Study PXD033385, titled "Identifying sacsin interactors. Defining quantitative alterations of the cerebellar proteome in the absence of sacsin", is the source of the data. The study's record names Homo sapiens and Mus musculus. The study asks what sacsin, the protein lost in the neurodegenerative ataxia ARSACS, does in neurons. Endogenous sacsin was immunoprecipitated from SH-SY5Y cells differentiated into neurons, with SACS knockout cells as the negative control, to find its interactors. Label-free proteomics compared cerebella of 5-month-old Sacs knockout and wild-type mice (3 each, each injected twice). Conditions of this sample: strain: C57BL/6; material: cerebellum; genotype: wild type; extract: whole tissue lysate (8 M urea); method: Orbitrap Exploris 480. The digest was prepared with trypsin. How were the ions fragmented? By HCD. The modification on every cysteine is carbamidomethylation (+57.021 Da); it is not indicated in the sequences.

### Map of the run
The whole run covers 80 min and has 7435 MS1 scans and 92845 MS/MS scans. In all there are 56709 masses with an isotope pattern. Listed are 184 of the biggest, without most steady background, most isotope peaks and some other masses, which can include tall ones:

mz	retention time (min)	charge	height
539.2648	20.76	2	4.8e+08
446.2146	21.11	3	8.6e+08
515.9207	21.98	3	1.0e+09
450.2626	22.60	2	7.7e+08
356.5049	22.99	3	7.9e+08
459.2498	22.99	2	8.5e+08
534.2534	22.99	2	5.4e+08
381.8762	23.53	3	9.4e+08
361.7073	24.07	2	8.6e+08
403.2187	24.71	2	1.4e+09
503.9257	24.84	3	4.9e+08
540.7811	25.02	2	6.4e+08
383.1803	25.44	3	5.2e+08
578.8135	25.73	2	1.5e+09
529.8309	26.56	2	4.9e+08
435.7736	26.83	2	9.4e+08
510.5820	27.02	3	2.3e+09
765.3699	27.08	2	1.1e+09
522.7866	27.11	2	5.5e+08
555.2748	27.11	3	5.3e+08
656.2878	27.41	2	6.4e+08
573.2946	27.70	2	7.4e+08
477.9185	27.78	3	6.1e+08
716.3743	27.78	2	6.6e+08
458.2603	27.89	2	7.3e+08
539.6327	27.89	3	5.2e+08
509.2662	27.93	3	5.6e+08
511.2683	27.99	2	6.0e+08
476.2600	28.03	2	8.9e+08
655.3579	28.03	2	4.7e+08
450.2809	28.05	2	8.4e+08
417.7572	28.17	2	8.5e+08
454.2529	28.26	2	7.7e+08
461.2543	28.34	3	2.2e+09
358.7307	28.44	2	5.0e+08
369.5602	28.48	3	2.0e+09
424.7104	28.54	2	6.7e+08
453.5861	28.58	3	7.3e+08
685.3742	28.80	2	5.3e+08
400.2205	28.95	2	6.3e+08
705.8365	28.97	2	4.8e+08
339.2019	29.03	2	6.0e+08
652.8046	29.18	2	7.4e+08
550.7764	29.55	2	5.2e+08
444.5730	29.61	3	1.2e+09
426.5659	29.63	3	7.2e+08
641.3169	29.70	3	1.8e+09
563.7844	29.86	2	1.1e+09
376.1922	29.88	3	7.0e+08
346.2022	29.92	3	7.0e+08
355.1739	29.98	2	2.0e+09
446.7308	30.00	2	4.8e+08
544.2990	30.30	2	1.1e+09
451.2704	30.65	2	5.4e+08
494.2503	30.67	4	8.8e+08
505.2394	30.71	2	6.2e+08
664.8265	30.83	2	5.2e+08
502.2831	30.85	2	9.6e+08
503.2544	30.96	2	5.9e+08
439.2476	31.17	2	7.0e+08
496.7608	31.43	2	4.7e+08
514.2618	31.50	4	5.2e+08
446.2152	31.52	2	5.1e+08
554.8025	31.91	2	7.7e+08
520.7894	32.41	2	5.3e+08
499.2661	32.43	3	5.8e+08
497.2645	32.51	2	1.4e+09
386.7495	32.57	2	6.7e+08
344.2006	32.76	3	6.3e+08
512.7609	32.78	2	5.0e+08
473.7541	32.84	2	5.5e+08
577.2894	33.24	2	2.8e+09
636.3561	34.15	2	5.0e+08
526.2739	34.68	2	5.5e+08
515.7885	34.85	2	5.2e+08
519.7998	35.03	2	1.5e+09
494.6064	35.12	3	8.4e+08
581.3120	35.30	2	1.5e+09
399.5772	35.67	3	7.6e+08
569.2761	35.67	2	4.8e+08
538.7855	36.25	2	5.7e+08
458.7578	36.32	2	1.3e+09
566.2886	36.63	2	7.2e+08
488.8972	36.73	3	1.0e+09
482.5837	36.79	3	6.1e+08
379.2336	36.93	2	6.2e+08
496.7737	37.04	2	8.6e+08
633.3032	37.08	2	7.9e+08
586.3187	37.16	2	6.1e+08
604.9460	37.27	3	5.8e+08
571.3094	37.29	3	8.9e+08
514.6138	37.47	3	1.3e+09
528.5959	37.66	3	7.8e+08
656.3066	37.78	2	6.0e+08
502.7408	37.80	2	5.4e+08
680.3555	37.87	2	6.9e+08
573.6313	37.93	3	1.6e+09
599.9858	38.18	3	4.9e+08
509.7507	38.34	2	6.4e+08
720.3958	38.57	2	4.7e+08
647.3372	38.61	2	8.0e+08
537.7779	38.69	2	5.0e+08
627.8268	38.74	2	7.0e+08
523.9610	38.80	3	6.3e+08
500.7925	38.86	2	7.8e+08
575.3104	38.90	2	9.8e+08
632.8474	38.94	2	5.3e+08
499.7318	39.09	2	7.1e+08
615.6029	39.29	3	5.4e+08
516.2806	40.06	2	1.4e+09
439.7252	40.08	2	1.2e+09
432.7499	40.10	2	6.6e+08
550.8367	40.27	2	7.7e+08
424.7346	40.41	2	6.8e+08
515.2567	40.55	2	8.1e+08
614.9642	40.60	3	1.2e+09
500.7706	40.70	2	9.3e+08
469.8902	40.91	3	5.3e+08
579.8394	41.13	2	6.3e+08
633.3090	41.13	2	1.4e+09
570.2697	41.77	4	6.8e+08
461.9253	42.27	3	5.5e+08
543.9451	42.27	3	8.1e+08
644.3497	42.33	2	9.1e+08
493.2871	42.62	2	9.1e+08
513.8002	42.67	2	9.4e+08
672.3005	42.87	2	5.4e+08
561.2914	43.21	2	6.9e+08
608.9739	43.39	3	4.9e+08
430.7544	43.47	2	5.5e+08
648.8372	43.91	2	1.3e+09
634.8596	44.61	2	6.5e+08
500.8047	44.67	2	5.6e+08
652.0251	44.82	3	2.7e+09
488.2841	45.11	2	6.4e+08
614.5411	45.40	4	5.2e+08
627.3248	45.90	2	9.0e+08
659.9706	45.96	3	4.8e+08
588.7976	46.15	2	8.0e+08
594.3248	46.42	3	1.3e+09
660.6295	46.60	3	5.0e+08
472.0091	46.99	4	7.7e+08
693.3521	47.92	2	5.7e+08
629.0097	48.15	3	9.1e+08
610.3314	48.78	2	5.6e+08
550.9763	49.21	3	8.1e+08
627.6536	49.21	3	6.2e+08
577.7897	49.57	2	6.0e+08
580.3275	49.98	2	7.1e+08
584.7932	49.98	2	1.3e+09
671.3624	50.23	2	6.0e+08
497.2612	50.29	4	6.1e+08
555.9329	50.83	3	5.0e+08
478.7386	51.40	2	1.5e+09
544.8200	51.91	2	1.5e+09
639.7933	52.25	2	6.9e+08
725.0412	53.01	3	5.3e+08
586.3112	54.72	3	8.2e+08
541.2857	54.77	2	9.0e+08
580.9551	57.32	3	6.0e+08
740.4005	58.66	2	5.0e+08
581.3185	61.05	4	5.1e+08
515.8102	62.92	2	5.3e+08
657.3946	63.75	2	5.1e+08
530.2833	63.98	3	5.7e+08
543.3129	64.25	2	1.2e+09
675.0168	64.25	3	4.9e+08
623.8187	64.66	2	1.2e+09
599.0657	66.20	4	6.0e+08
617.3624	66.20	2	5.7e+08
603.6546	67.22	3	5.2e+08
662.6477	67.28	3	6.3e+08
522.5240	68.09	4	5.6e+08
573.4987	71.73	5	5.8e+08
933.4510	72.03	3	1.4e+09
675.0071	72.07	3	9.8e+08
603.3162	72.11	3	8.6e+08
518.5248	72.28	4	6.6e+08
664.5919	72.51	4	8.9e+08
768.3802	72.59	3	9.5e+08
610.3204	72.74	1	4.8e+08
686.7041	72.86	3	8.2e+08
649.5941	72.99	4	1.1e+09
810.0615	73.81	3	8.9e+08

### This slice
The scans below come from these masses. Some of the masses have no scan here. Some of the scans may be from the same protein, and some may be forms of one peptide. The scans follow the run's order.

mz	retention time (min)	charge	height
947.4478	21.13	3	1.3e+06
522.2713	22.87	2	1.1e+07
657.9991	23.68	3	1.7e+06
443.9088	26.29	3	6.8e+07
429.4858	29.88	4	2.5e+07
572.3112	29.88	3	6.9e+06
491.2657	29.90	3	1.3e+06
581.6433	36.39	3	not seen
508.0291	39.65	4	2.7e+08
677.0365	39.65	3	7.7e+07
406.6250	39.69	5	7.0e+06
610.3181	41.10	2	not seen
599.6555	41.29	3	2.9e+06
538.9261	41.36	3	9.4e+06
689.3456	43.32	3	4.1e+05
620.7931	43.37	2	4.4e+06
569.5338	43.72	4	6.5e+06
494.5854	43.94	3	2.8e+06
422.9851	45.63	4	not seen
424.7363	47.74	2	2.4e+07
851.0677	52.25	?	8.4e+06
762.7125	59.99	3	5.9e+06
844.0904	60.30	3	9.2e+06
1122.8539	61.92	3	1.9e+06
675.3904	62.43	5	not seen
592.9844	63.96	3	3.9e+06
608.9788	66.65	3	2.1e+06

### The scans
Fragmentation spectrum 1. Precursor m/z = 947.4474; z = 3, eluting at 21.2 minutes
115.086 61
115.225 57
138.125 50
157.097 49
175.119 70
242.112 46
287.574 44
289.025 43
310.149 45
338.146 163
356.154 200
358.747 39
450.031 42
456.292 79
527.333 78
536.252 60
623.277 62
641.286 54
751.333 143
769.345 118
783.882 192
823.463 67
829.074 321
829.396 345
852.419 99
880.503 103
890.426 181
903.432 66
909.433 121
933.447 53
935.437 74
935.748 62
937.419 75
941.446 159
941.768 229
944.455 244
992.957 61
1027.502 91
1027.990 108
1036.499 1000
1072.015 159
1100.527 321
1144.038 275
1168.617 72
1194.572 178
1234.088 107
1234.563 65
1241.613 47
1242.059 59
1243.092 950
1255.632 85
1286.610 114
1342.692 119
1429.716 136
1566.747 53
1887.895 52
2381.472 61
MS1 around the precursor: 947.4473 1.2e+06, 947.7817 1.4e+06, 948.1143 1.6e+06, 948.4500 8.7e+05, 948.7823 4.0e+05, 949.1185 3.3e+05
Ions assigned:
| m/z | ion |
|---|---|
| 175.119 | y1 |
| 242.112 | int GPS |
| 338.146 | b5-H2O |
| 356.154 | b5 |
| 456.292 | y4 |
| 527.333 | y5 |
| 536.252 | b7-H2O |
| 623.277 | b8-H2O |
| 641.286 | b8 |
| 751.333 | b10-H2O |
| 769.345 | b10 |
| 783.882 | y17(2+) |
| 823.463 | y8 |
| 852.419 | y18(2+) |
| 880.503 | y9 |
| 890.426 | y29(3+) |
| 909.433 | y30(3+) |
| 935.437 | b12-H2O |
| 937.419 | b22(2+) |
| 941.446 | parent-H2O(3+) |
| 941.768 | parent-NH3(3+) |
| 944.455 | y20(2+) |
| 1027.502 | y22-H2O(2+) |
| 1027.990 | y22-NH3(2+) |
| 1036.499 | y22(2+) |
| 1072.015 | y23(2+) |
| 1100.527 | y24(2+) |
| 1144.038 | y25(2+) |
| 1168.617 | y13 |
| 1194.572 | y26(2+) |
| 1234.088 | y27-H2O(2+) |
| 1234.563 | y27-NH3(2+) |
| 1243.092 | y27(2+) |
| 1255.632 | y14 |
| 1286.610 | y28(2+) |
| 1342.692 | y15 |
| 1429.716 | y16 |
| 1566.747 | y17 |
| 1887.895 | y20 |
Call: GGGPSPTSGAPSPSHHSSSGGSSGPAQAPALR
Match probability: 0.99
Other candidates: none close

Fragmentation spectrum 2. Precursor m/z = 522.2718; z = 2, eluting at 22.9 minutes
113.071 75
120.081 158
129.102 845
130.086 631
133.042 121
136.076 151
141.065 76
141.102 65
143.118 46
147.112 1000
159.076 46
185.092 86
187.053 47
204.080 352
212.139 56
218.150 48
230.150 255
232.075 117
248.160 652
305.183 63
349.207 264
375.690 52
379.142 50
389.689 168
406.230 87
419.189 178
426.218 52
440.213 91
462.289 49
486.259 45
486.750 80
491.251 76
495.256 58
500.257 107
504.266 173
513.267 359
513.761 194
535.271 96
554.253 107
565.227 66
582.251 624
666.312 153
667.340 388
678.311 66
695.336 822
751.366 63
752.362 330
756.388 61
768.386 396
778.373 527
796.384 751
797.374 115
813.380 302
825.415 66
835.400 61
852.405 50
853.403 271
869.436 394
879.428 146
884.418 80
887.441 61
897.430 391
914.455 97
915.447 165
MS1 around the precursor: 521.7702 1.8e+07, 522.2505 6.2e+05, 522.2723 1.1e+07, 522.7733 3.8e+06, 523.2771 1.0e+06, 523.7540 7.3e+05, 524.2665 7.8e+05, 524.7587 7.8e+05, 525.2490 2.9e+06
Ions assigned:
| m/z | ion |
|---|---|
| 129.102 | y1-H2O |
| 130.086 | y1-NH3 |
| 136.076 | immonium Y |
| 147.112 | y1 |
| 230.150 | y2-H2O |
| 248.160 | y2 |
| 349.207 | y3 |
| 389.689 | b6-H2O(2+) |
| 419.189 | b3 |
| 440.213 | b7-H2O(2+) |
| 462.289 | y4 |
| 513.267 | parent-H2O(2+) |
| 513.761 | parent-NH3(2+) |
| 554.253 | a4 |
| 565.227 | b4-NH3 |
| 582.251 | b4 |
| 667.340 | a5 |
| 678.311 | b5-NH3 |
| 695.336 | b5 |
| 756.388 | y6 |
| 768.386 | a6 |
| 778.373 | b6-H2O |
| 796.384 | b6 |
| 869.436 | a7 |
| 879.428 | b7-H2O |
| 887.441 | y7 |
| 897.430 | b7 |
Call: RMMYLTTK
Match probability: 0.99
Other candidates: none close

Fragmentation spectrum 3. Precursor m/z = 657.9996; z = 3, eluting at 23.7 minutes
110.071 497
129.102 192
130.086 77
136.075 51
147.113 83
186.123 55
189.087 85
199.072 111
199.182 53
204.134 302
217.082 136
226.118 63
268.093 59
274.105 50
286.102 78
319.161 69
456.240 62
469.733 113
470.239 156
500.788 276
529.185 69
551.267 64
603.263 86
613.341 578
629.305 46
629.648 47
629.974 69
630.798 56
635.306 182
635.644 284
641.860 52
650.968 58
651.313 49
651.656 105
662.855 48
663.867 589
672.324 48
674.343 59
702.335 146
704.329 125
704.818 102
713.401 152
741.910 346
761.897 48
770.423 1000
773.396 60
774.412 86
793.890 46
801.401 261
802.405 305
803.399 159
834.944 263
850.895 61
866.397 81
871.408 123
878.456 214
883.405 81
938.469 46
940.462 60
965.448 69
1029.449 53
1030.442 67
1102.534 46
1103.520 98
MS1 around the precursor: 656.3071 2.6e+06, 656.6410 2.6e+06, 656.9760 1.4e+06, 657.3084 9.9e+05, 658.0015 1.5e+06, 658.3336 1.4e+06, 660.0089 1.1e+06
Ions assigned:
| m/z | ion |
|---|---|
| 189.087 | a2 |
| 199.072 | b2-H2O |
| 217.082 | b2 |
| 226.118 | int PQ |
| 274.105 | int SEG |
| 286.102 | b3-H2O |
| 500.788 | y9(2+) |
| 529.185 | b6-H2O |
| 613.341 | y11(2+) |
| 663.867 | y12(2+) |
| 713.401 | y13(2+) |
| 741.910 | y14(2+) |
| 770.423 | y15(2+) |
| 834.944 | y16(2+) |
| 878.456 | y17(2+) |
Call: ESSEGGVTPQPPPRPPSPR
Match probability: 0.90
Other candidates: none close

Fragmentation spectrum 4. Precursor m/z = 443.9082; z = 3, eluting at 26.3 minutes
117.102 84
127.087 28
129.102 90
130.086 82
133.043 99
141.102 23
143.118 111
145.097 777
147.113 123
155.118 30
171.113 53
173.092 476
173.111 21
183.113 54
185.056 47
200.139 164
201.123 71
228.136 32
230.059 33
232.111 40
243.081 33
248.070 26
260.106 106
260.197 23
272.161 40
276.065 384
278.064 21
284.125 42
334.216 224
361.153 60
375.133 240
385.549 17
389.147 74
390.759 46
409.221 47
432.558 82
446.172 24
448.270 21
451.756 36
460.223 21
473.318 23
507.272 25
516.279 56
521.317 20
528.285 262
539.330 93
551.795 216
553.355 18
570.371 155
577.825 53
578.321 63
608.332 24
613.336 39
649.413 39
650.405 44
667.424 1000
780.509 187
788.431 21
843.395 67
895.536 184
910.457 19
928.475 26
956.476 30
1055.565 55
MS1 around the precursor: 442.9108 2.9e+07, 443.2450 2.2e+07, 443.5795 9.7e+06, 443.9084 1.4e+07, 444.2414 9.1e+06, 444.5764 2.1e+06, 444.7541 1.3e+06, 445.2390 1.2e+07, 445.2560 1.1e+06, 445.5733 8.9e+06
Ions assigned:
| m/z | ion |
|---|---|
| 129.102 | y1-H2O |
| 130.086 | y1-NH3 |
| 147.113 | y1 |
| 200.139 | a2 |
| 228.136 | b2 |
| 260.197 | y2 |
| 451.756 | y8(2+) |
| 507.272 | y9-H2O(2+) |
| 516.279 | y9(2+) |
| 551.795 | y10(2+) |
| 608.332 | y11(2+) |
| 843.395 | b8 |
| 956.476 | b9 |
Call: NLAEDRSGINLK
Match probability: 0.90
Other candidates: none close
Likely interfering peptide: TAVCDIPPRGLK, 3+, precursor 442.91. Ions: b2 173.092, b3 272.161, y4 473.318, y5 570.371, y6 667.424, y7 780.509, y8 895.536, y9 1055.565

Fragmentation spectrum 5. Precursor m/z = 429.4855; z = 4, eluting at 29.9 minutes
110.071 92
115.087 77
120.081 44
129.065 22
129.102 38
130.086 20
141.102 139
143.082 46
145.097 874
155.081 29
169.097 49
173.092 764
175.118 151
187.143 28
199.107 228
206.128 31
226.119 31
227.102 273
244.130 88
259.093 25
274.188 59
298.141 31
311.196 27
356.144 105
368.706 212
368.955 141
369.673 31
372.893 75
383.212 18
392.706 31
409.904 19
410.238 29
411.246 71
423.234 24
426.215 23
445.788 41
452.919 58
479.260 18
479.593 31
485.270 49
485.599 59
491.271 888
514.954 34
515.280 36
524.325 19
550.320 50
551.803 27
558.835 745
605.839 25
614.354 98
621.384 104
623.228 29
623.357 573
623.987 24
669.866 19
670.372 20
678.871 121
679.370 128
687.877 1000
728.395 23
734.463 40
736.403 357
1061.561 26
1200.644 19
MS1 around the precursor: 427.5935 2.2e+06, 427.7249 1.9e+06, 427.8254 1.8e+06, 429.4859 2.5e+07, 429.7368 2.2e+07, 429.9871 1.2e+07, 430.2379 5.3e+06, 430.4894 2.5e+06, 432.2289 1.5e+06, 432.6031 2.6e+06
Ions assigned:
| m/z | ion |
|---|---|
| 110.071 | immonium H |
| 115.087 | int AA-CO |
| 141.102 | int AP-CO |
| 143.082 | int AA |
| 145.097 | a2 |
| 155.081 | b2-H2O |
| 169.097 | int AP |
| 173.092 | b2 |
| 175.118 | y1 |
| 199.107 | int PE-CO |
| 206.128 | y3(2+) |
| 226.119 | b3-H2O |
| 227.102 | int PE |
| 244.130 | b3 |
| 259.093 | int EE |
| 274.188 | y2 |
| 298.141 | int APE |
| 311.196 | y5(2+) |
| 356.144 | int PEE |
| 368.706 | y12(4+) |
| 368.955 | y12(4+) iso1 |
| 372.893 | y9(3+) |
| 411.246 | y3 |
| 445.788 | y7(2+) |
| 491.271 | y12(3+) |
| 514.954 | y13(3+) |
| 524.325 | y4 |
| 550.320 | y9-NH3(2+) |
| 558.835 | y9(2+) |
| 614.354 | y10-H2O(2+) |
| 621.384 | y5 |
| 623.357 | y10(2+) |
| 678.871 | y11-H2O(2+) |
| 679.370 | y11-NH3(2+) |
| 687.877 | y11(2+) |
| 734.463 | y6 |
| 736.403 | y12(2+) |
Call: TAAPEEPERLPLHVR
Match probability: 0.99
Other candidates: none close

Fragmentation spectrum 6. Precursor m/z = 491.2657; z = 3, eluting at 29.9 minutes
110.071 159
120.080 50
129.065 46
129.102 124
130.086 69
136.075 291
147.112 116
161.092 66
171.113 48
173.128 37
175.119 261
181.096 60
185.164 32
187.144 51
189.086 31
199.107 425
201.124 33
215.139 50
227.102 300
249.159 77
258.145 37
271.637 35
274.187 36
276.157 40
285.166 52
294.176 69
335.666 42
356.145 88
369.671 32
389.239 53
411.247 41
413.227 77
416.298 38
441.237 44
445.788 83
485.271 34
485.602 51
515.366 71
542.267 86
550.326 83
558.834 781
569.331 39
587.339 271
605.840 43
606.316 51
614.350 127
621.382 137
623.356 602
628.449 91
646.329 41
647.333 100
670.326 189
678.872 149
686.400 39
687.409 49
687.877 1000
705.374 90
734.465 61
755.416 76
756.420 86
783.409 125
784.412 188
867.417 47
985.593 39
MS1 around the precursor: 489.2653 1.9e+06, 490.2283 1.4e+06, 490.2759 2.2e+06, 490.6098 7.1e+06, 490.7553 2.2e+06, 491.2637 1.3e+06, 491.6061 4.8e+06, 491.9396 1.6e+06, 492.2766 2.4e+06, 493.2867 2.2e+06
Compared with scan 5, this peptide measures about 243.14 Da lighter. Recurring here: scan 5's y2, y3, y5, y6, y7(2+), y9(2+), y10(2+) and y11(2+).
Ions assigned:
| m/z | ion |
|---|---|
| 110.071 | immonium H |
| 175.119 | y1 |
| 199.107 | a2 |
| 227.102 | b2 |
| 274.187 | y2 |
| 356.145 | b3 |
| 369.671 | b6(2+) |
| 411.247 | y3 |
| 445.788 | y7(2+) |
| 485.271 | parent-H2O(3+) |
| 485.602 | parent-H2O(3+) iso1 |
| 550.326 | y9-NH3(2+) |
| 558.834 | y9(2+) |
| 614.350 | y10-H2O(2+) |
| 621.382 | y5 |
| 623.356 | y10(2+) |
| 678.872 | y11-H2O(2+) |
| 687.877 | y11(2+) |
| 734.465 | y6 |
Call: PEEPERLPLHVR
Match probability: 0.90
Other candidates: none close

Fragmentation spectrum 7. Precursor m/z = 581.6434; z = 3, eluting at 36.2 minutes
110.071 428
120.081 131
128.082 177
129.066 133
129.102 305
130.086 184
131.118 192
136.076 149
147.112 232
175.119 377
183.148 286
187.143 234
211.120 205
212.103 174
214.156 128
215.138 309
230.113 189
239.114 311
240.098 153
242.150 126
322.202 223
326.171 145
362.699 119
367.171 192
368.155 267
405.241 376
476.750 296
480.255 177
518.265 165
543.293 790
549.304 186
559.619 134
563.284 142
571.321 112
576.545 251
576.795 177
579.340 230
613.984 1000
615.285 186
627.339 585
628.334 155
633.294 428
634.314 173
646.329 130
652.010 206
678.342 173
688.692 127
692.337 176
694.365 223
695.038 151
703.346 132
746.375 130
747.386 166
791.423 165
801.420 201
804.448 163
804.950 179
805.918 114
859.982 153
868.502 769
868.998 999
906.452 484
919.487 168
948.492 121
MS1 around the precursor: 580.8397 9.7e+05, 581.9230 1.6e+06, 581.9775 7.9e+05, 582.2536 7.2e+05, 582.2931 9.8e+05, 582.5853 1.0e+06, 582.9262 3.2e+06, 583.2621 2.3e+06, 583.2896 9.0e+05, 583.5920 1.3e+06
Ions assigned:
| m/z | ion |
|---|---|
| 110.071 | immonium H |
| 136.076 | immonium Y |
| 175.119 | y1 |
| 362.699 | b6(2+) |
| 476.750 | b8(2+) |
| 549.304 | y5 |
| 627.339 | b5 |
| 678.342 | y6 |
| 791.423 | y7 |
| 906.452 | y8 |
Call: GLRYHPIDIETSVSR
Match probability: 0.99
Other candidates: none close

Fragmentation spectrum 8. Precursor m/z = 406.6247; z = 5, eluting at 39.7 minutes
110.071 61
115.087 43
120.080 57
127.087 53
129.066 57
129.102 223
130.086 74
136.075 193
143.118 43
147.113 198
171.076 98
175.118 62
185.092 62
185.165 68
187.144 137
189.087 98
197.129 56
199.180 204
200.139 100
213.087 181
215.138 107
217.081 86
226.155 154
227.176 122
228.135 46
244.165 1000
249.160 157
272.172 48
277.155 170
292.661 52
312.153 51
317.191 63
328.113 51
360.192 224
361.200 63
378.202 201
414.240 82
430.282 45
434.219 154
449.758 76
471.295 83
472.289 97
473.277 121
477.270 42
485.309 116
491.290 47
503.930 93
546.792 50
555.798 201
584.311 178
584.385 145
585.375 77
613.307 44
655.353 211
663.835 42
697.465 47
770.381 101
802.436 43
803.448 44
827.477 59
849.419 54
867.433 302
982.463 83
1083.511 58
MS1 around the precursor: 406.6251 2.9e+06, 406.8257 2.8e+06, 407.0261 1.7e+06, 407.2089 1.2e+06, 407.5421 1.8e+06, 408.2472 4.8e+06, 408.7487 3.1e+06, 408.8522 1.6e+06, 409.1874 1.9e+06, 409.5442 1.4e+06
Ions assigned:
| m/z | ion |
|---|---|
| 129.102 | y1-H2O |
| 130.086 | y1-NH3 |
| 136.075 | immonium Y |
| 147.113 | y1 |
| 185.092 | int PS |
| 187.144 | int TL-CO |
| 189.087 | int TD-CO |
| 197.129 | int TL-H2O |
| 213.087 | int DP |
| 215.138 | int TL |
| 217.081 | int TD |
| 226.155 | y2-H2O |
| 244.165 | y2 |
| 249.160 | a2 |
| 277.155 | b2 |
| 328.113 | int DPD |
| 360.192 | b3-H2O |
| 378.202 | b3 |
| 414.240 | y7(2+) |
| 449.758 | y8(2+) |
| 473.277 | b4-H2O |
| 477.270 | int YTLV |
| 491.290 | b4 |
| 546.792 | y10-H2O(2+) |
| 555.798 | y10(2+) |
| 584.311 | int PSRKD |
| 613.307 | y11(2+) |
| 663.835 | y12(2+) |
| 827.477 | y7 |
Call: LYTLVLTDPDAPSRKDPK
Match probability: 0.99
Other candidates: none close

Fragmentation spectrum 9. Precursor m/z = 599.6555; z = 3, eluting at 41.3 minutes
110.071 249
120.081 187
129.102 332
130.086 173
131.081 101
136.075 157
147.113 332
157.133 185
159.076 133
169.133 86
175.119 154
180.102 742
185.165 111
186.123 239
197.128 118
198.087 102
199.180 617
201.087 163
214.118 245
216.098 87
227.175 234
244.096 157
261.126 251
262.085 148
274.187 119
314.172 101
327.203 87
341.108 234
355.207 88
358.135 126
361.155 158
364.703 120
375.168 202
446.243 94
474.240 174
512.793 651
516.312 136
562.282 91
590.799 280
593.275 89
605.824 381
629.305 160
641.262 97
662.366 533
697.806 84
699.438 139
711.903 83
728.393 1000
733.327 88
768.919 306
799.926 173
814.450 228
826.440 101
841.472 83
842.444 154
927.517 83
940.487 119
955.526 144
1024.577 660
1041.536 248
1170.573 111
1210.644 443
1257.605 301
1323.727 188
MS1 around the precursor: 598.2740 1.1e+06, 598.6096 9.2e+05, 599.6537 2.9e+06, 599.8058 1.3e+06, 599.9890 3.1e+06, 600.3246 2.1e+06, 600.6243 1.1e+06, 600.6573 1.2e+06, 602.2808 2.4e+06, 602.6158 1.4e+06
Ions assigned:
| m/z | ion |
|---|---|
| 110.071 | immonium H |
| 129.102 | y1-H2O |
| 130.086 | y1-NH3 |
| 147.113 | y1 |
| 199.180 | a2 |
| 227.175 | b2 |
| 314.172 | int LEA |
| 355.207 | y3 |
| 629.305 | y11(2+) |
| 826.440 | y7 |
| 940.487 | y8 |
| 1041.536 | y9 |
| 1170.573 | y10 |
| 1257.605 | y11 |
Call: LLEAISETNTQLEHAK
Match probability: 0.90
Other candidates: none close
Likely interfering peptide: IM(ox)NVIGEPIDERGPIK, 3+, precursor 599.66. Ions: b2 261.126, b3 375.168, b4 474.240, y9 1024.577, y11 1210.644, y12 1323.727

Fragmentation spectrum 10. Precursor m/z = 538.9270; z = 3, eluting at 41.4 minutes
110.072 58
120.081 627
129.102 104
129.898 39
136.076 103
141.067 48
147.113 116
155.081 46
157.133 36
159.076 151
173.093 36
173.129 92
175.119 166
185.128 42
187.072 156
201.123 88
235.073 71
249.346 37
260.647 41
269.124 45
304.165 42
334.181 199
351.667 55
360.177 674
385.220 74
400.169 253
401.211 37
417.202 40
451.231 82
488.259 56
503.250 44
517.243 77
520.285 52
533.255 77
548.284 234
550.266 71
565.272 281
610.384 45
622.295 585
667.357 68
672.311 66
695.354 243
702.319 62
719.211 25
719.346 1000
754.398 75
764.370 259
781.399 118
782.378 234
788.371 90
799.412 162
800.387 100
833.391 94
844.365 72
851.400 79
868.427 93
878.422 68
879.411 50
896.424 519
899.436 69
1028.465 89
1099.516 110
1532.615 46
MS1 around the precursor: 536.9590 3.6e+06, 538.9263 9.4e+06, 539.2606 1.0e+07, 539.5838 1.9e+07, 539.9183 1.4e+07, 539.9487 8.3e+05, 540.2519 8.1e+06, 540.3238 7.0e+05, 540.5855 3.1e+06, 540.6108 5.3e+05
Ions assigned:
| m/z | ion |
|---|---|
| 120.081 | immonium F |
| 136.076 | immonium Y |
| 155.081 | int PG |
| 175.119 | y1 |
| 269.124 | int NPG |
| 304.165 | y2 |
| 351.667 | y6-NH3(2+) |
| 360.177 | y6(2+) |
| 385.220 | b3 |
| 417.202 | y7(2+) |
| 451.231 | y3 |
| 517.243 | b9-NH3(2+) |
| 520.285 | a4 |
| 533.255 | parent-NH3(3+) |
| 548.284 | b4 |
| 565.272 | y4 |
| 622.295 | y5 |
| 667.357 | a5 |
| 695.354 | b5 |
| 702.319 | y6-NH3 |
| 719.346 | y6 |
| 764.370 | b6-H2O |
| 782.378 | b6 |
| 833.391 | y7 |
| 868.427 | a7 |
| 878.422 | b7-H2O |
| 879.411 | b7-NH3 |
| 896.424 | b7 |
Call: LRDYFSNPGNFER
Match probability: 0.99
Other candidates: none close

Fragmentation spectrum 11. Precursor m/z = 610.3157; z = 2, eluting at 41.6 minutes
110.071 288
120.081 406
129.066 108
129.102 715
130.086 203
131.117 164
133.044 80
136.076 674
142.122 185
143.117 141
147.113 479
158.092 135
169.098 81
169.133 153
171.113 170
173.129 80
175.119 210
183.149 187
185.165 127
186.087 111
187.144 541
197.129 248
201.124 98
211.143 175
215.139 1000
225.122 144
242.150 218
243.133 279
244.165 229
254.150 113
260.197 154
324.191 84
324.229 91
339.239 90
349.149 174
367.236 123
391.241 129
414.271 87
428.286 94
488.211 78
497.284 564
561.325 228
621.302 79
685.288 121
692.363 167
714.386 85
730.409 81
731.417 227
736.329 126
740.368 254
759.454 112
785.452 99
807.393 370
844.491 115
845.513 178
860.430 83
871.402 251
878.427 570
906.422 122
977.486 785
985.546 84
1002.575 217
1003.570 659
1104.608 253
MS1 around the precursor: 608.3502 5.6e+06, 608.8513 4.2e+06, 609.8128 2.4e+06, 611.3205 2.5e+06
Ions assigned:
| m/z | ion |
|---|---|
| 129.102 | y1-H2O |
| 130.086 | y1-NH3 |
| 147.113 | y1 |
| 215.139 | a2 |
| 225.122 | b2-H2O |
| 243.133 | b2 |
| 260.197 | y2 |
| 324.191 | b3-H2O |
| 391.241 | y3 |
| 692.363 | y6 |
| 807.393 | y7 |
| 878.427 | y8 |
| 977.486 | y9 |
Call: EIVADSDVMLK
Match probability: 0.99
Other candidates: none close

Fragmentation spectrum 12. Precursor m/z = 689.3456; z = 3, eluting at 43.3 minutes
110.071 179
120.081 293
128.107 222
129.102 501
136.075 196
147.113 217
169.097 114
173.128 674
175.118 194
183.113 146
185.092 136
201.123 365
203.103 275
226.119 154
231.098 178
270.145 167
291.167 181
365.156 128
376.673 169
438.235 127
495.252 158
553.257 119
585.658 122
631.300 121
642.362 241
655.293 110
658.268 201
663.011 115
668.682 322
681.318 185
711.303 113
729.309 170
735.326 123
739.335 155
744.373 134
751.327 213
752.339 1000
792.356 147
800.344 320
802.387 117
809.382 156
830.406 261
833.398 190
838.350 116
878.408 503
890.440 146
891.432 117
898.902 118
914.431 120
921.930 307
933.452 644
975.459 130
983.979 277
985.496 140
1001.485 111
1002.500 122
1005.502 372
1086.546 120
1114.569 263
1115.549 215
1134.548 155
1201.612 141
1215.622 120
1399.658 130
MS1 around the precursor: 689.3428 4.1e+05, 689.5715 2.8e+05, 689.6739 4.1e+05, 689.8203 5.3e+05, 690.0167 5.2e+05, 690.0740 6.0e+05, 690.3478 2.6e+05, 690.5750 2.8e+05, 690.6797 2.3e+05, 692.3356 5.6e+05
Ions assigned:
| m/z | ion |
|---|---|
| 129.102 | y1-H2O |
| 136.075 | immonium Y |
| 147.113 | y1 |
| 173.128 | a2 |
| 183.113 | b2-H2O |
| 201.123 | b2 |
| 270.145 | b3-H2O |
| 376.673 | y6(2+) |
| 495.252 | y4 |
| 553.257 | y9-NH3(2+) |
| 655.293 | y5 |
| 744.373 | y12-H2O(2+) |
| 752.339 | y6 |
| 833.398 | y13(2+) |
| 933.452 | y15(2+) |
| 975.459 | y16-NH3(2+) |
| 983.979 | y16(2+) |
| 1201.612 | b10 |
Call: VTSLCNRIEQIPCYNAK
Match probability: 0.99
Other candidates: none close
Likely interfering peptide: TEGDSPAAALSPQMHQEPVQQDFSGK, 4+, precursor 689.57. Ions: b2 231.098, y3 291.167, y4 438.235, b7 658.268, y6 681.318, b8 729.309, b9 800.344, y7 809.382, y9 1005.502, y10 1134.548, y12 1399.658

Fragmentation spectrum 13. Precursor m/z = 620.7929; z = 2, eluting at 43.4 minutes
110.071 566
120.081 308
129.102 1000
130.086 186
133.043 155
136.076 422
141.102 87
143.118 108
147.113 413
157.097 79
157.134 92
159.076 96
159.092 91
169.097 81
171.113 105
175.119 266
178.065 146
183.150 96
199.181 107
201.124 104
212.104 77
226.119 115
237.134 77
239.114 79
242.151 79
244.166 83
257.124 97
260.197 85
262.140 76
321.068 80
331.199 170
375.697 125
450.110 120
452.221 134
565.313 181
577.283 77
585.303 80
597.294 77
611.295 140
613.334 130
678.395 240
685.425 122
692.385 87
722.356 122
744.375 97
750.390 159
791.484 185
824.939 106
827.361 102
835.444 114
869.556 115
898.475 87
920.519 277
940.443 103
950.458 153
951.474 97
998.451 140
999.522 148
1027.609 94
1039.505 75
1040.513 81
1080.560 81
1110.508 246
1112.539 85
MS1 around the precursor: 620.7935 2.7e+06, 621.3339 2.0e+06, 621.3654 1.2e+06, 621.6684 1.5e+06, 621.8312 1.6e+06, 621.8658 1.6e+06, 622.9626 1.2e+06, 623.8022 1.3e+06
Ions assigned:
| m/z | ion |
|---|---|
| 133.043 | a1 |
| 136.076 | immonium Y |
| 175.119 | y1 |
| 321.068 | b2 |
| 450.110 | b3 |
| 452.221 | y3 |
| 565.313 | y4 |
| 678.395 | y5 |
| 791.484 | y6 |
| 920.519 | y7 |
| 1080.560 | y8 |
Call: CCELLLYNR
Match probability: 0.99
Other candidates: none close

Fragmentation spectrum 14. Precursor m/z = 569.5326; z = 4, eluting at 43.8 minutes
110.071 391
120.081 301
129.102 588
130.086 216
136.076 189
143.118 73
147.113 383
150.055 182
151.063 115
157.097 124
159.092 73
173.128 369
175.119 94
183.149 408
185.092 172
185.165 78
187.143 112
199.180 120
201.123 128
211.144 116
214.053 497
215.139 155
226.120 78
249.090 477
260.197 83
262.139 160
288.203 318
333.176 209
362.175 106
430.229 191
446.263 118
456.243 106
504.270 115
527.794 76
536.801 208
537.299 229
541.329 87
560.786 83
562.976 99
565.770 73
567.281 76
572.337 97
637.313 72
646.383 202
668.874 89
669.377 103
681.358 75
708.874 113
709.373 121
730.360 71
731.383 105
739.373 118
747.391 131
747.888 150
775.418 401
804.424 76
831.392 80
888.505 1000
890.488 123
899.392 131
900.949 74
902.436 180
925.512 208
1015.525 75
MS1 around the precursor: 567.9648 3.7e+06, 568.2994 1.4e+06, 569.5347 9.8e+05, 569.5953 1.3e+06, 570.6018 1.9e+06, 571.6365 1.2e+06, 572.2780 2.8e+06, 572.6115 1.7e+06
Ions assigned:
| m/z | ion |
|---|---|
| 110.071 | immonium H |
| 129.102 | y1-H2O |
| 130.086 | y1-NH3 |
| 136.076 | immonium Y |
| 147.113 | y1 |
| 159.092 | immonium W |
| 262.139 | y2 |
| 333.176 | y3 |
| 430.229 | y4 |
| 831.392 | y7 |
| 902.436 | b7 |
| 1015.525 | y9 |
Call: KSQKWDEMNILATYHPADK
Match probability: 0.99
Other candidates: none close
Likely interfering peptide: TM(ox)LESLIADK, 2+, precursor 568.80. Ions: b2 249.090, b3 362.175, y4 446.263, y7 775.418, y8 888.505

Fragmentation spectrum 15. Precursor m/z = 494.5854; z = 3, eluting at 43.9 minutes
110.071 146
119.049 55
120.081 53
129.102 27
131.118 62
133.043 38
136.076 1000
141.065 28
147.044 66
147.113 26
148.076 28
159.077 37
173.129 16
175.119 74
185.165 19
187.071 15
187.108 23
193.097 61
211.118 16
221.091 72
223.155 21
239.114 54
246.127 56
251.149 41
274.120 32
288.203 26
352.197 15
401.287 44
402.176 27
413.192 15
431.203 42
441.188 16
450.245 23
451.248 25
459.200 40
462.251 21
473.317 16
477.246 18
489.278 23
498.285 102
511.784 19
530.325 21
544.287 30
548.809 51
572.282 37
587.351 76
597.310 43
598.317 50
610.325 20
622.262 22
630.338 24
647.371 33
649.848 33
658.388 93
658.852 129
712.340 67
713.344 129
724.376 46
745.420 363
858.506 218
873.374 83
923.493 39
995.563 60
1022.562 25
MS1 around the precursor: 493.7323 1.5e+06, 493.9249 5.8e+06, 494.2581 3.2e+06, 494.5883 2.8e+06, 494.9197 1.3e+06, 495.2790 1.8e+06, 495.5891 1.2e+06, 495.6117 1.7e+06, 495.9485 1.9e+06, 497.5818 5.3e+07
Ions assigned:
| m/z | ion |
|---|---|
| 120.081 | immonium F |
| 129.102 | y1-H2O |
| 133.043 | immonium C(cam) |
| 147.113 | y1 |
| 159.077 | a2 |
| 187.071 | b2 |
| 462.251 | y8(2+) |
| 473.317 | y4 |
| 511.784 | y9(2+) |
| 923.493 | y8 |
| 1022.562 | y9 |
Call: GECIVSDFTIGRK
Match probability: 0.90
Other candidates: none close
Likely interfering peptide: YGYTHLSAGELLR, 3+, precursor 493.92. Ions: y1 175.119, b2 221.091, y2 288.203, y3 401.287, y4 530.325, y5 587.351, b5 622.262, y6 658.388, y7 745.420, y8 858.506, y9 995.563

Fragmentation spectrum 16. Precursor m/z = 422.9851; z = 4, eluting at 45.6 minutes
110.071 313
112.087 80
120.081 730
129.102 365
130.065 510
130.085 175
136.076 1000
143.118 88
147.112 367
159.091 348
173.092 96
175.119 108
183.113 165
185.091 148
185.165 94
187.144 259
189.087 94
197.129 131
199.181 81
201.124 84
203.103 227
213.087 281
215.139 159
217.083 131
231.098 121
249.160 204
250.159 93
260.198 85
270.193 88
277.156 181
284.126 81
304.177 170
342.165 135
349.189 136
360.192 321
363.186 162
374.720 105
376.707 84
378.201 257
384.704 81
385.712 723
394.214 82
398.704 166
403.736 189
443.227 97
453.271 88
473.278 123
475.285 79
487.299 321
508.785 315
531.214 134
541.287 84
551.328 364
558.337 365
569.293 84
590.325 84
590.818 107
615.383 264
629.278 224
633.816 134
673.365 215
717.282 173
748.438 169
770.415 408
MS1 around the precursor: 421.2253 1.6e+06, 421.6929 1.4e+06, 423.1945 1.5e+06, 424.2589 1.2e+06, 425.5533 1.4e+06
Compared with scan 8, this peptide measures about 340.18 Da lighter. Shared peaks include that scan's b2, b3 and y1. Moved by the same mass, divided by the ion's charge: that scan's y7 to 487.299 (y4 here), y10(2+) to 385.712 (y7(2+) here), y11(2+) to 443.227 (y8(2+) here).
Ions assigned:
| m/z | ion |
|---|---|
| 112.087 | immonium R-NH3 |
| 129.102 | y1-H2O |
| 130.085 | y1-NH3 |
| 136.076 | immonium Y |
| 147.112 | y1 |
| 249.160 | a2 |
| 277.156 | b2 |
| 284.126 | int PDA |
| 360.192 | b3-H2O |
| 376.707 | y7-H2O(2+) |
| 378.201 | b3 |
| 385.712 | y7(2+) |
| 443.227 | y8(2+) |
| 473.278 | b4-H2O |
| 487.299 | y4 |
| 541.287 | y10-H2O(2+) |
| 558.337 | y5 |
| 590.818 | y11-H2O(2+) |
| 673.365 | y6 |
| 770.415 | y7 |
Call: LYTLVLTDPDAPSRK
Match probability: 0.99
Other candidates: none close

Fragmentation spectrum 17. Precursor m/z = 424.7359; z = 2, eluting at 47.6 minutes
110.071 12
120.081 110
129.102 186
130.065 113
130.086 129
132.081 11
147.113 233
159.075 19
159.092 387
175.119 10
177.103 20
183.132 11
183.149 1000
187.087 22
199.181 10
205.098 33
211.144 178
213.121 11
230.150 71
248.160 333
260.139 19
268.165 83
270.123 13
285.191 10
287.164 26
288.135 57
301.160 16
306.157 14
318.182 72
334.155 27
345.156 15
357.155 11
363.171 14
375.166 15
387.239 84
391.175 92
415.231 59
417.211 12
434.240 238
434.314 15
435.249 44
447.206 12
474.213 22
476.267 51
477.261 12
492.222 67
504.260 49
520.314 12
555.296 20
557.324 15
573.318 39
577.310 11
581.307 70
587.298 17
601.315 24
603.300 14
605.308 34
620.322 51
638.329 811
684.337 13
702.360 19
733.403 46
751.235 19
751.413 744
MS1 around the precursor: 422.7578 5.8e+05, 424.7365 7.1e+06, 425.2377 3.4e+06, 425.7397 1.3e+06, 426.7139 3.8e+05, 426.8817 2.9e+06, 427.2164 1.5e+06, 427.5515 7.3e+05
Ions assigned:
| m/z | ion |
|---|---|
| 120.081 | immonium F |
| 129.102 | y1-H2O |
| 130.086 | y1-NH3 |
| 147.113 | y1 |
| 159.092 | immonium W |
| 177.103 | int GF-CO |
| 183.149 | a2 |
| 205.098 | int GF |
| 211.144 | b2 |
| 230.150 | y2-H2O |
| 248.160 | y2 |
| 260.139 | int WT-CO |
| 268.165 | b3 |
| 270.123 | int WT-H2O |
| 288.135 | int WT |
| 306.157 | int FW-CO |
| 318.182 | int LGF |
| 334.155 | int FW |
| 387.239 | a4 |
| 391.175 | int GFW |
| 415.231 | b4 |
| 417.211 | y3-NH3 |
| 434.240 | y3 |
| 492.222 | int GFWT |
| 504.260 | int LGFW |
| 573.318 | a5 |
| 581.307 | y4 |
| 601.315 | b5 |
| 620.322 | y5-H2O |
| 638.329 | y5 |
| 702.360 | b6 |
| 733.403 | y6-H2O |
| 751.413 | y6 |
Call: PLGFWTK
Match probability: 0.99
Other candidates: none close

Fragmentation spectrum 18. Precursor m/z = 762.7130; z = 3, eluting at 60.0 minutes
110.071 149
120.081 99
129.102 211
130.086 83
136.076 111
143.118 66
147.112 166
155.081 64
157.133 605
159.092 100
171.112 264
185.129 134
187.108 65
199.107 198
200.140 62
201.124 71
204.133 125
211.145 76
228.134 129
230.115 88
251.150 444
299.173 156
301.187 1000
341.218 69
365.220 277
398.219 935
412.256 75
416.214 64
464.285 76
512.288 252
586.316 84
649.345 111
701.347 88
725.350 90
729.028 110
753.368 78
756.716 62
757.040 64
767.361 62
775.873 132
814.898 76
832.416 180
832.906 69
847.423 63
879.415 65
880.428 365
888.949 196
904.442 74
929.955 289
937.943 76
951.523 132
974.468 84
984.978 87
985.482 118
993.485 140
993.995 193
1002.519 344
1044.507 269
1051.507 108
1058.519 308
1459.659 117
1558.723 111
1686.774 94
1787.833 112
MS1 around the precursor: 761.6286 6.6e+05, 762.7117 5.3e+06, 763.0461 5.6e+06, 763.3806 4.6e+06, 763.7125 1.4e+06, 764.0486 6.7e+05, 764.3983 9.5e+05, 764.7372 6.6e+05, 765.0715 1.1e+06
Ions assigned:
| m/z | ion |
|---|---|
| 129.102 | y1-H2O |
| 130.086 | y1-NH3 |
| 147.112 | y1 |
| 159.092 | immonium W |
| 171.112 | a2 |
| 187.108 | y2-NH3 |
| 199.107 | b2 |
| 204.133 | y2 |
| 301.187 | y3 |
| 416.214 | y4 |
| 586.316 | y6 |
| 701.347 | y7 |
| 729.028 | y20(3+) |
| 756.716 | parent-H2O(3+) |
| 757.040 | parent-NH3(3+) |
| 814.898 | y15(2+) |
| 879.415 | b16(2+) |
| 880.428 | y16(2+) |
| 929.955 | y17(2+) |
| 974.468 | y9 |
| 985.482 | y18-NH3(2+) |
| 993.485 | b18(2+) |
| 993.995 | y18(2+) |
| 1044.507 | y19(2+) |
Call: TPTQVMNRPSSISWDGLDPGK
Match probability: 0.99
Other candidates: none close

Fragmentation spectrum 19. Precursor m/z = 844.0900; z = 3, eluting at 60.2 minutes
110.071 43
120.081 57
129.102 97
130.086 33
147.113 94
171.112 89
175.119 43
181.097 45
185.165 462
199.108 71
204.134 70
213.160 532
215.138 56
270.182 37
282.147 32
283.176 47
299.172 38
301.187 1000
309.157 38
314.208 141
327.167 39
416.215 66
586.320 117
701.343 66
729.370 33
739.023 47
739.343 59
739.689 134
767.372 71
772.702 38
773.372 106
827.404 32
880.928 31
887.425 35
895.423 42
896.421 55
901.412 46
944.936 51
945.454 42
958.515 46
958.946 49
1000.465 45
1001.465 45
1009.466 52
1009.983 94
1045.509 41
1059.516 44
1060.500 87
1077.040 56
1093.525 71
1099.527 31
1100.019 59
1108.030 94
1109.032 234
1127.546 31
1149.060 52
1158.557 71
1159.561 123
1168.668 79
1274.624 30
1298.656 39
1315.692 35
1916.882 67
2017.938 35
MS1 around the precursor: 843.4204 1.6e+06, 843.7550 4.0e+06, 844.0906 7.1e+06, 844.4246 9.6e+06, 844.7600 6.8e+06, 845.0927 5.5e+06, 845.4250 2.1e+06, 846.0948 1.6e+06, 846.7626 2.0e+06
Against scan 18, this peptide measures about 244.13 Da heavier. The peaks in common include that scan's y1, y2, y3, y4, y6 and y7.
Ions assigned:
| m/z | ion |
|---|---|
| 129.102 | y1-H2O |
| 130.086 | y1-NH3 |
| 147.113 | y1 |
| 171.112 | int GL |
| 181.097 | int TP-H2O |
| 185.165 | a2 |
| 199.108 | int TP |
| 204.134 | y2 |
| 213.160 | b2 |
| 215.138 | int LT |
| 283.176 | y3-H2O |
| 301.187 | y3 |
| 309.157 | int PTQ-H2O |
| 314.208 | b3 |
| 327.167 | int PTQ |
| 416.215 | y4 |
| 586.320 | y6 |
| 701.343 | y7 |
| 739.689 | y20(3+) |
| 773.372 | y21(3+) |
| 887.425 | y8 |
| 896.421 | y16(2+) |
| 1001.465 | y18-NH3(2+) |
| 1009.983 | y18(2+) |
| 1060.500 | y19(2+) |
| 1100.019 | y20-H2O(2+) |
| 1109.032 | y20(2+) |
| 1159.561 | y21(2+) |
Call: VLTPTQVM(diox)NRPSSISWDGLDPGK
Match probability: 0.75
Other candidates: VLTPTQVMNRPSSISW(diox)DGLDPGK (0.10); something unlisted (0.15)
Localization is not certain.

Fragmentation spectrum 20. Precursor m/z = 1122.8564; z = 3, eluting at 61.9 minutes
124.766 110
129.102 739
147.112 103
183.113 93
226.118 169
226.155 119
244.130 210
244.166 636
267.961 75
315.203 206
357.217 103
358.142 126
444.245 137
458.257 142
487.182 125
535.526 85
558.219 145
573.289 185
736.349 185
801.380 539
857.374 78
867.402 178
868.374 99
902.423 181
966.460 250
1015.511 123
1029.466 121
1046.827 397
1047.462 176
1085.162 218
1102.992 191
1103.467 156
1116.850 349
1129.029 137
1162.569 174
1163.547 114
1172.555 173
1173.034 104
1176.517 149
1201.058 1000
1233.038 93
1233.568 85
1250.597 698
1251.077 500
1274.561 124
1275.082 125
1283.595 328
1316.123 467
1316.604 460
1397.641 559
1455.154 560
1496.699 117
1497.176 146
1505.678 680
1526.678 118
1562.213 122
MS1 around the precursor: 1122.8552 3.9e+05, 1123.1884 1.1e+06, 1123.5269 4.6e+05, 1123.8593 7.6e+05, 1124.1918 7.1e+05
Ions assigned:
| m/z | ion |
|---|---|
| 129.102 | y1-H2O |
| 147.112 | y1 |
| 226.155 | y2-H2O |
| 244.130 | int DK |
| 244.166 | y2 |
| 315.203 | y3 |
| 357.217 | b3 |
| 358.142 | int PME |
| 444.245 | y4 |
| 458.257 | b4 |
| 558.219 | int PMEEA |
| 573.289 | b5 |
| 736.349 | b6 |
| 801.380 | y7 |
| 867.402 | b7 |
| 902.423 | y8 |
| 966.460 | b8 |
| 1015.511 | y9 |
| 1029.466 | b18-H2O(2+) |
| 1046.827 | y27(3+) |
| 1085.162 | y28(3+) |
| 1102.992 | b19(2+) |
| 1116.850 | parent-H2O(3+) |
| 1129.029 | y19(2+) |
| 1162.569 | y10 |
| 1163.547 | y20-H2O(2+) |
| 1172.555 | y20(2+) |
| 1176.517 | b20(2+) |
| 1201.058 | y21(2+) |
| 1250.597 | y22(2+) |
| 1275.082 | b22-NH3(2+) |
| 1283.595 | b22(2+) |
| 1316.123 | y23(2+) |
| 1397.641 | b24(2+) |
| 1455.154 | y25(2+) |
| 1497.176 | y26-NH3(2+) |
| 1505.678 | y26(2+) |
| 1526.678 | b26(2+) |
| 1562.213 | b27(2+) |
Call: IDKTDYMVGSYGPRAEEYEFLTPMEEAPK
Match probability: 0.99
Other candidates: none close

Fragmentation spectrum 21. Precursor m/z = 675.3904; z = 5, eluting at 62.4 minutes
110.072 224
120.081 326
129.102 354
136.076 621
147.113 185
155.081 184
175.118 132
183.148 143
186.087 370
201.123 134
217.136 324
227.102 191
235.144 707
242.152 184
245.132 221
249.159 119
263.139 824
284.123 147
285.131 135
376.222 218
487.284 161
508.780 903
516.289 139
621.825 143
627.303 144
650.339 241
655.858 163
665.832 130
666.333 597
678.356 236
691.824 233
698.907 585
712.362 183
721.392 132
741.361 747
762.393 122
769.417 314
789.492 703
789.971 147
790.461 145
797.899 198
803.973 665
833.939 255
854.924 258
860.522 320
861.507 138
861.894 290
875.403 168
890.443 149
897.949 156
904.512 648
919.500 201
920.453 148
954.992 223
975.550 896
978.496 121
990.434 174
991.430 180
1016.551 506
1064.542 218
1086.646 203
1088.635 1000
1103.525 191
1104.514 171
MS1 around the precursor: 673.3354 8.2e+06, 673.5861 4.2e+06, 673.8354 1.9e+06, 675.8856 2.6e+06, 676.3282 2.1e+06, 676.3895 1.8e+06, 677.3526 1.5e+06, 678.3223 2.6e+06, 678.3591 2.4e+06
Ions assigned:
| m/z | ion |
|---|---|
| 110.072 | immonium H |
| 129.102 | y1-H2O |
| 147.113 | y1 |
| 201.123 | b2 |
| 235.144 | y5-H2O(2+) |
| 284.123 | int GPE |
| 487.284 | y5 |
| 508.780 | y10(2+) |
| 621.825 | y12(2+) |
| 650.339 | y13(2+) |
| 698.907 | b14(2+) |
| 721.392 | y7 |
| 762.393 | y15-NH3(2+) |
| 803.973 | b16(2+) |
| 860.522 | b17(2+) |
| 919.500 | y9 |
| 1016.551 | y10 |
| 1086.646 | b10 |
Call: SLLHRLPPTAPGVGPLLLQLGPEPPTPHPGVSK
Match probability: 0.90
Other candidates: none close
Likely interfering peptide: VYLADPVVFTVK, 2+, precursor 675.89. Ions: b2 263.139, b3 376.222, y8 904.512, y9 975.550, y10 1088.635

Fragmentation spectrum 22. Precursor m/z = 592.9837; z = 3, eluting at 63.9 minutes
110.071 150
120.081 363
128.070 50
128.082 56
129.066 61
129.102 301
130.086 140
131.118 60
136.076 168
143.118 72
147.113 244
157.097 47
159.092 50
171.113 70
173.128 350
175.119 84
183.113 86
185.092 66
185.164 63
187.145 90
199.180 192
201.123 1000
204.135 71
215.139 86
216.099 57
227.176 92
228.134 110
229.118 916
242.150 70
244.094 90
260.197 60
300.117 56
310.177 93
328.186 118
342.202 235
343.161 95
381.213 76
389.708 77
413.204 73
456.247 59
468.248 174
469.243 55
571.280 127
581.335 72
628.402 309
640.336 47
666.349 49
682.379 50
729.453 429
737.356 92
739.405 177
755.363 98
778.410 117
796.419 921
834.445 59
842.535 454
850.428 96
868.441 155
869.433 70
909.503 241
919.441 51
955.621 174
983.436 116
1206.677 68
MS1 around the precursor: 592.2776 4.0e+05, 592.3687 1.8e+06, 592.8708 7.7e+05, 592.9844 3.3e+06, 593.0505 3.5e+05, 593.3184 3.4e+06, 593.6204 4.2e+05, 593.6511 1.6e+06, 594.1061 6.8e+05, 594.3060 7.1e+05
Ions assigned:
| m/z | ion |
|---|---|
| 129.102 | y1-H2O |
| 130.086 | y1-NH3 |
| 136.076 | immonium Y |
| 143.118 | int LG-CO |
| 147.113 | y1 |
| 157.097 | int PS-CO |
| 171.113 | int LG |
| 185.092 | int PS |
| 187.145 | int TI-CO |
| 199.180 | int LL-CO |
| 201.123 | a2 |
| 215.139 | int TI |
| 216.099 | int GGT |
| 227.176 | int LL |
| 228.134 | int VQ |
| 229.118 | b2 |
| 244.094 | int QD |
| 300.117 | int DPS |
| 310.177 | y2 |
| 328.186 | b3 |
| 343.161 | int VQD |
| 381.213 | y3 |
| 389.708 | y8-H2O(2+) |
| 413.204 | int DPSL |
| 456.247 | b4 |
| 468.248 | y4 |
| 571.280 | b5 |
| 581.335 | y5 |
| 682.379 | y6 |
| 737.356 | b7-H2O |
| 739.405 | y7 |
| 755.363 | b7 |
| 778.410 | y8-H2O |
| 796.419 | y8 |
| 850.428 | b8-H2O |
| 868.441 | b8 |
| 909.503 | y9 |
| 1206.677 | y12 |
Call: DLVQDPSLLGGTISAYK
Match probability: 0.99
Other candidates: none close
Likely interfering peptide: DLIITPATVLK, 2+, precursor 592.37. Ions: y2 260.197, b3 342.202, y6 628.402, y7 729.453, y8 842.535, y9 955.621

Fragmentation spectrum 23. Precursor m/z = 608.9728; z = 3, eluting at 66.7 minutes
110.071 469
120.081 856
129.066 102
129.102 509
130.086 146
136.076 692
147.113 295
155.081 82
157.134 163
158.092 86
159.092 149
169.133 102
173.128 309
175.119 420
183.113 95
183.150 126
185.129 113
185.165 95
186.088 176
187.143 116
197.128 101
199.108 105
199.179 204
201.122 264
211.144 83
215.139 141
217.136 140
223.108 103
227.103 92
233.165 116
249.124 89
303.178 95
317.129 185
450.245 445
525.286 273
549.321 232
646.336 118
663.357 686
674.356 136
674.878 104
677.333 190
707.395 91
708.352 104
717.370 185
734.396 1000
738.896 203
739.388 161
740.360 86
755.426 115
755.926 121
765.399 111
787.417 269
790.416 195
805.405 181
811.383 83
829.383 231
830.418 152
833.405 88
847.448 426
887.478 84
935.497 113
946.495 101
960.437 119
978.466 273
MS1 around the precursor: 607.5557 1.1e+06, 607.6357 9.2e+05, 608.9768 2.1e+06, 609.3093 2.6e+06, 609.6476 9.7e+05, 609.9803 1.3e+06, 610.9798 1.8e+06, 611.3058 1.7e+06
Ions assigned:
| m/z | ion |
|---|---|
| 120.081 | immonium F |
| 158.092 | y1-NH3 |
| 175.119 | y1 |
| 303.178 | y2 |
| 317.129 | b3 |
| 450.245 | y3 |
| 525.286 | y9(2+) |
| 549.321 | y4 |
| 646.336 | y5-NH3 |
| 663.357 | y5 |
| 717.370 | y6-NH3 |
| 734.396 | y6 |
| 829.383 | b9-H2O |
| 847.448 | y16(2+) |
| 960.437 | b10-H2O |
Call: MGQLTTSGAMLANVFQR
Match probability: 0.99
Other candidates: none close

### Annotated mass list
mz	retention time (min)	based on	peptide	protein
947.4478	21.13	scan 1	GGGPSPTSGAPSPSHHSSSGGSSGPAQAPALR	Shank1
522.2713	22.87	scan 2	RMMYLTTK	Mpp2
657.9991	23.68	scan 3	ESSEGGVTPQPPPRPPSPR	Shank1
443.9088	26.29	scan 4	NLAEDRSGINLK	Gphn
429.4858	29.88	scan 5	TAAPEEPERLPLHVR	Shank1
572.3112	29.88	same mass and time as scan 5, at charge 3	TAAPEEPERLPLHVR	Shank1
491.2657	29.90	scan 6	PEEPERLPLHVR	Shank1
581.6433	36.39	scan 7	GLRYHPIDIETSVSR	Dip2b
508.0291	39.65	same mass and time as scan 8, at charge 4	LYTLVLTDPDAPSRKDPK	Pebp1
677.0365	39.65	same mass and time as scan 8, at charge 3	LYTLVLTDPDAPSRKDPK	Pebp1
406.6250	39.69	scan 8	LYTLVLTDPDAPSRKDPK	Pebp1
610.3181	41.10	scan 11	EIVADSDVMLK	Nt5c3a
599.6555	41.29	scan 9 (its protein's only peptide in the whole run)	LLEAISETNTQLEHAK	Akap9 (rests on one peptide)
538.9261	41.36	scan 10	LRDYFSNPGNFER	Relch
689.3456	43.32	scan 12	VTSLCNRIEQIPCYNAK	Nup98
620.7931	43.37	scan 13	CCELLLYNR	Shank1
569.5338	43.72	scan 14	KSQKWDEMNILATYHPADK	Ppp1r2
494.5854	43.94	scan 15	GECIVSDFTIGRK	Nup98
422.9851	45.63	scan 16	LYTLVLTDPDAPSRK	Pebp1
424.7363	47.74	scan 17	PLGFWTK	Shank1
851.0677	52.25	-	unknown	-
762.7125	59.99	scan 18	TPTQVMNRPSSISWDGLDPGK	Pebp1
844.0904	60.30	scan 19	VLTPTQVM(diox)NRPSSISWDGLDPGK (site uncertain)	Pebp1
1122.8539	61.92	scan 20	IDKTDYMVGSYGPRAEEYEFLTPMEEAPK	Arhgdia
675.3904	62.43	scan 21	SLLHRLPPTAPGVGPLLLQLGPEPPTPHPGVSK	Shank1
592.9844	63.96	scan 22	DLVQDPSLLGGTISAYK	Gphn
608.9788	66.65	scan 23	MGQLTTSGAMLANVFQR	Relch

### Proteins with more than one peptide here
- Scans 1, 3, 5, 6, 13, 17 and 21: 7 peptides of SH3 and multiple ankyrin repeat domains protein 1 (Shank1, D3YZU1). These scans cover residues 296-304, 1060-1091, 1370-1388, 1449-1481, 1485-1499 and 2100-2106 of its 2167 residues.
- Scans 4 and 22: 2 peptides of Gephyrin (Gphn, Q8BUV3). These scans cover residues 29-57 of its 769 residues.
- Scans 8, 16, 18 and 19: 4 peptides of Phosphatidylethanolamine-binding protein 1 (Pebp1, P70296). These scans cover residues 40-80 of its 187 residues.
- Scans 10 and 23: 2 peptides of RAB11-binding protein RELCH (Relch, Q148V7). These scans cover residues 127-139 and 1198-1214 of its 1216 residues.
- Scans 12 and 15: 2 peptides of Nuclear pore complex protein Nup98-Nup96 (Nup98, Q6PFD9). These scans cover residues 758-770 and 1722-1738 of its 1816 residues.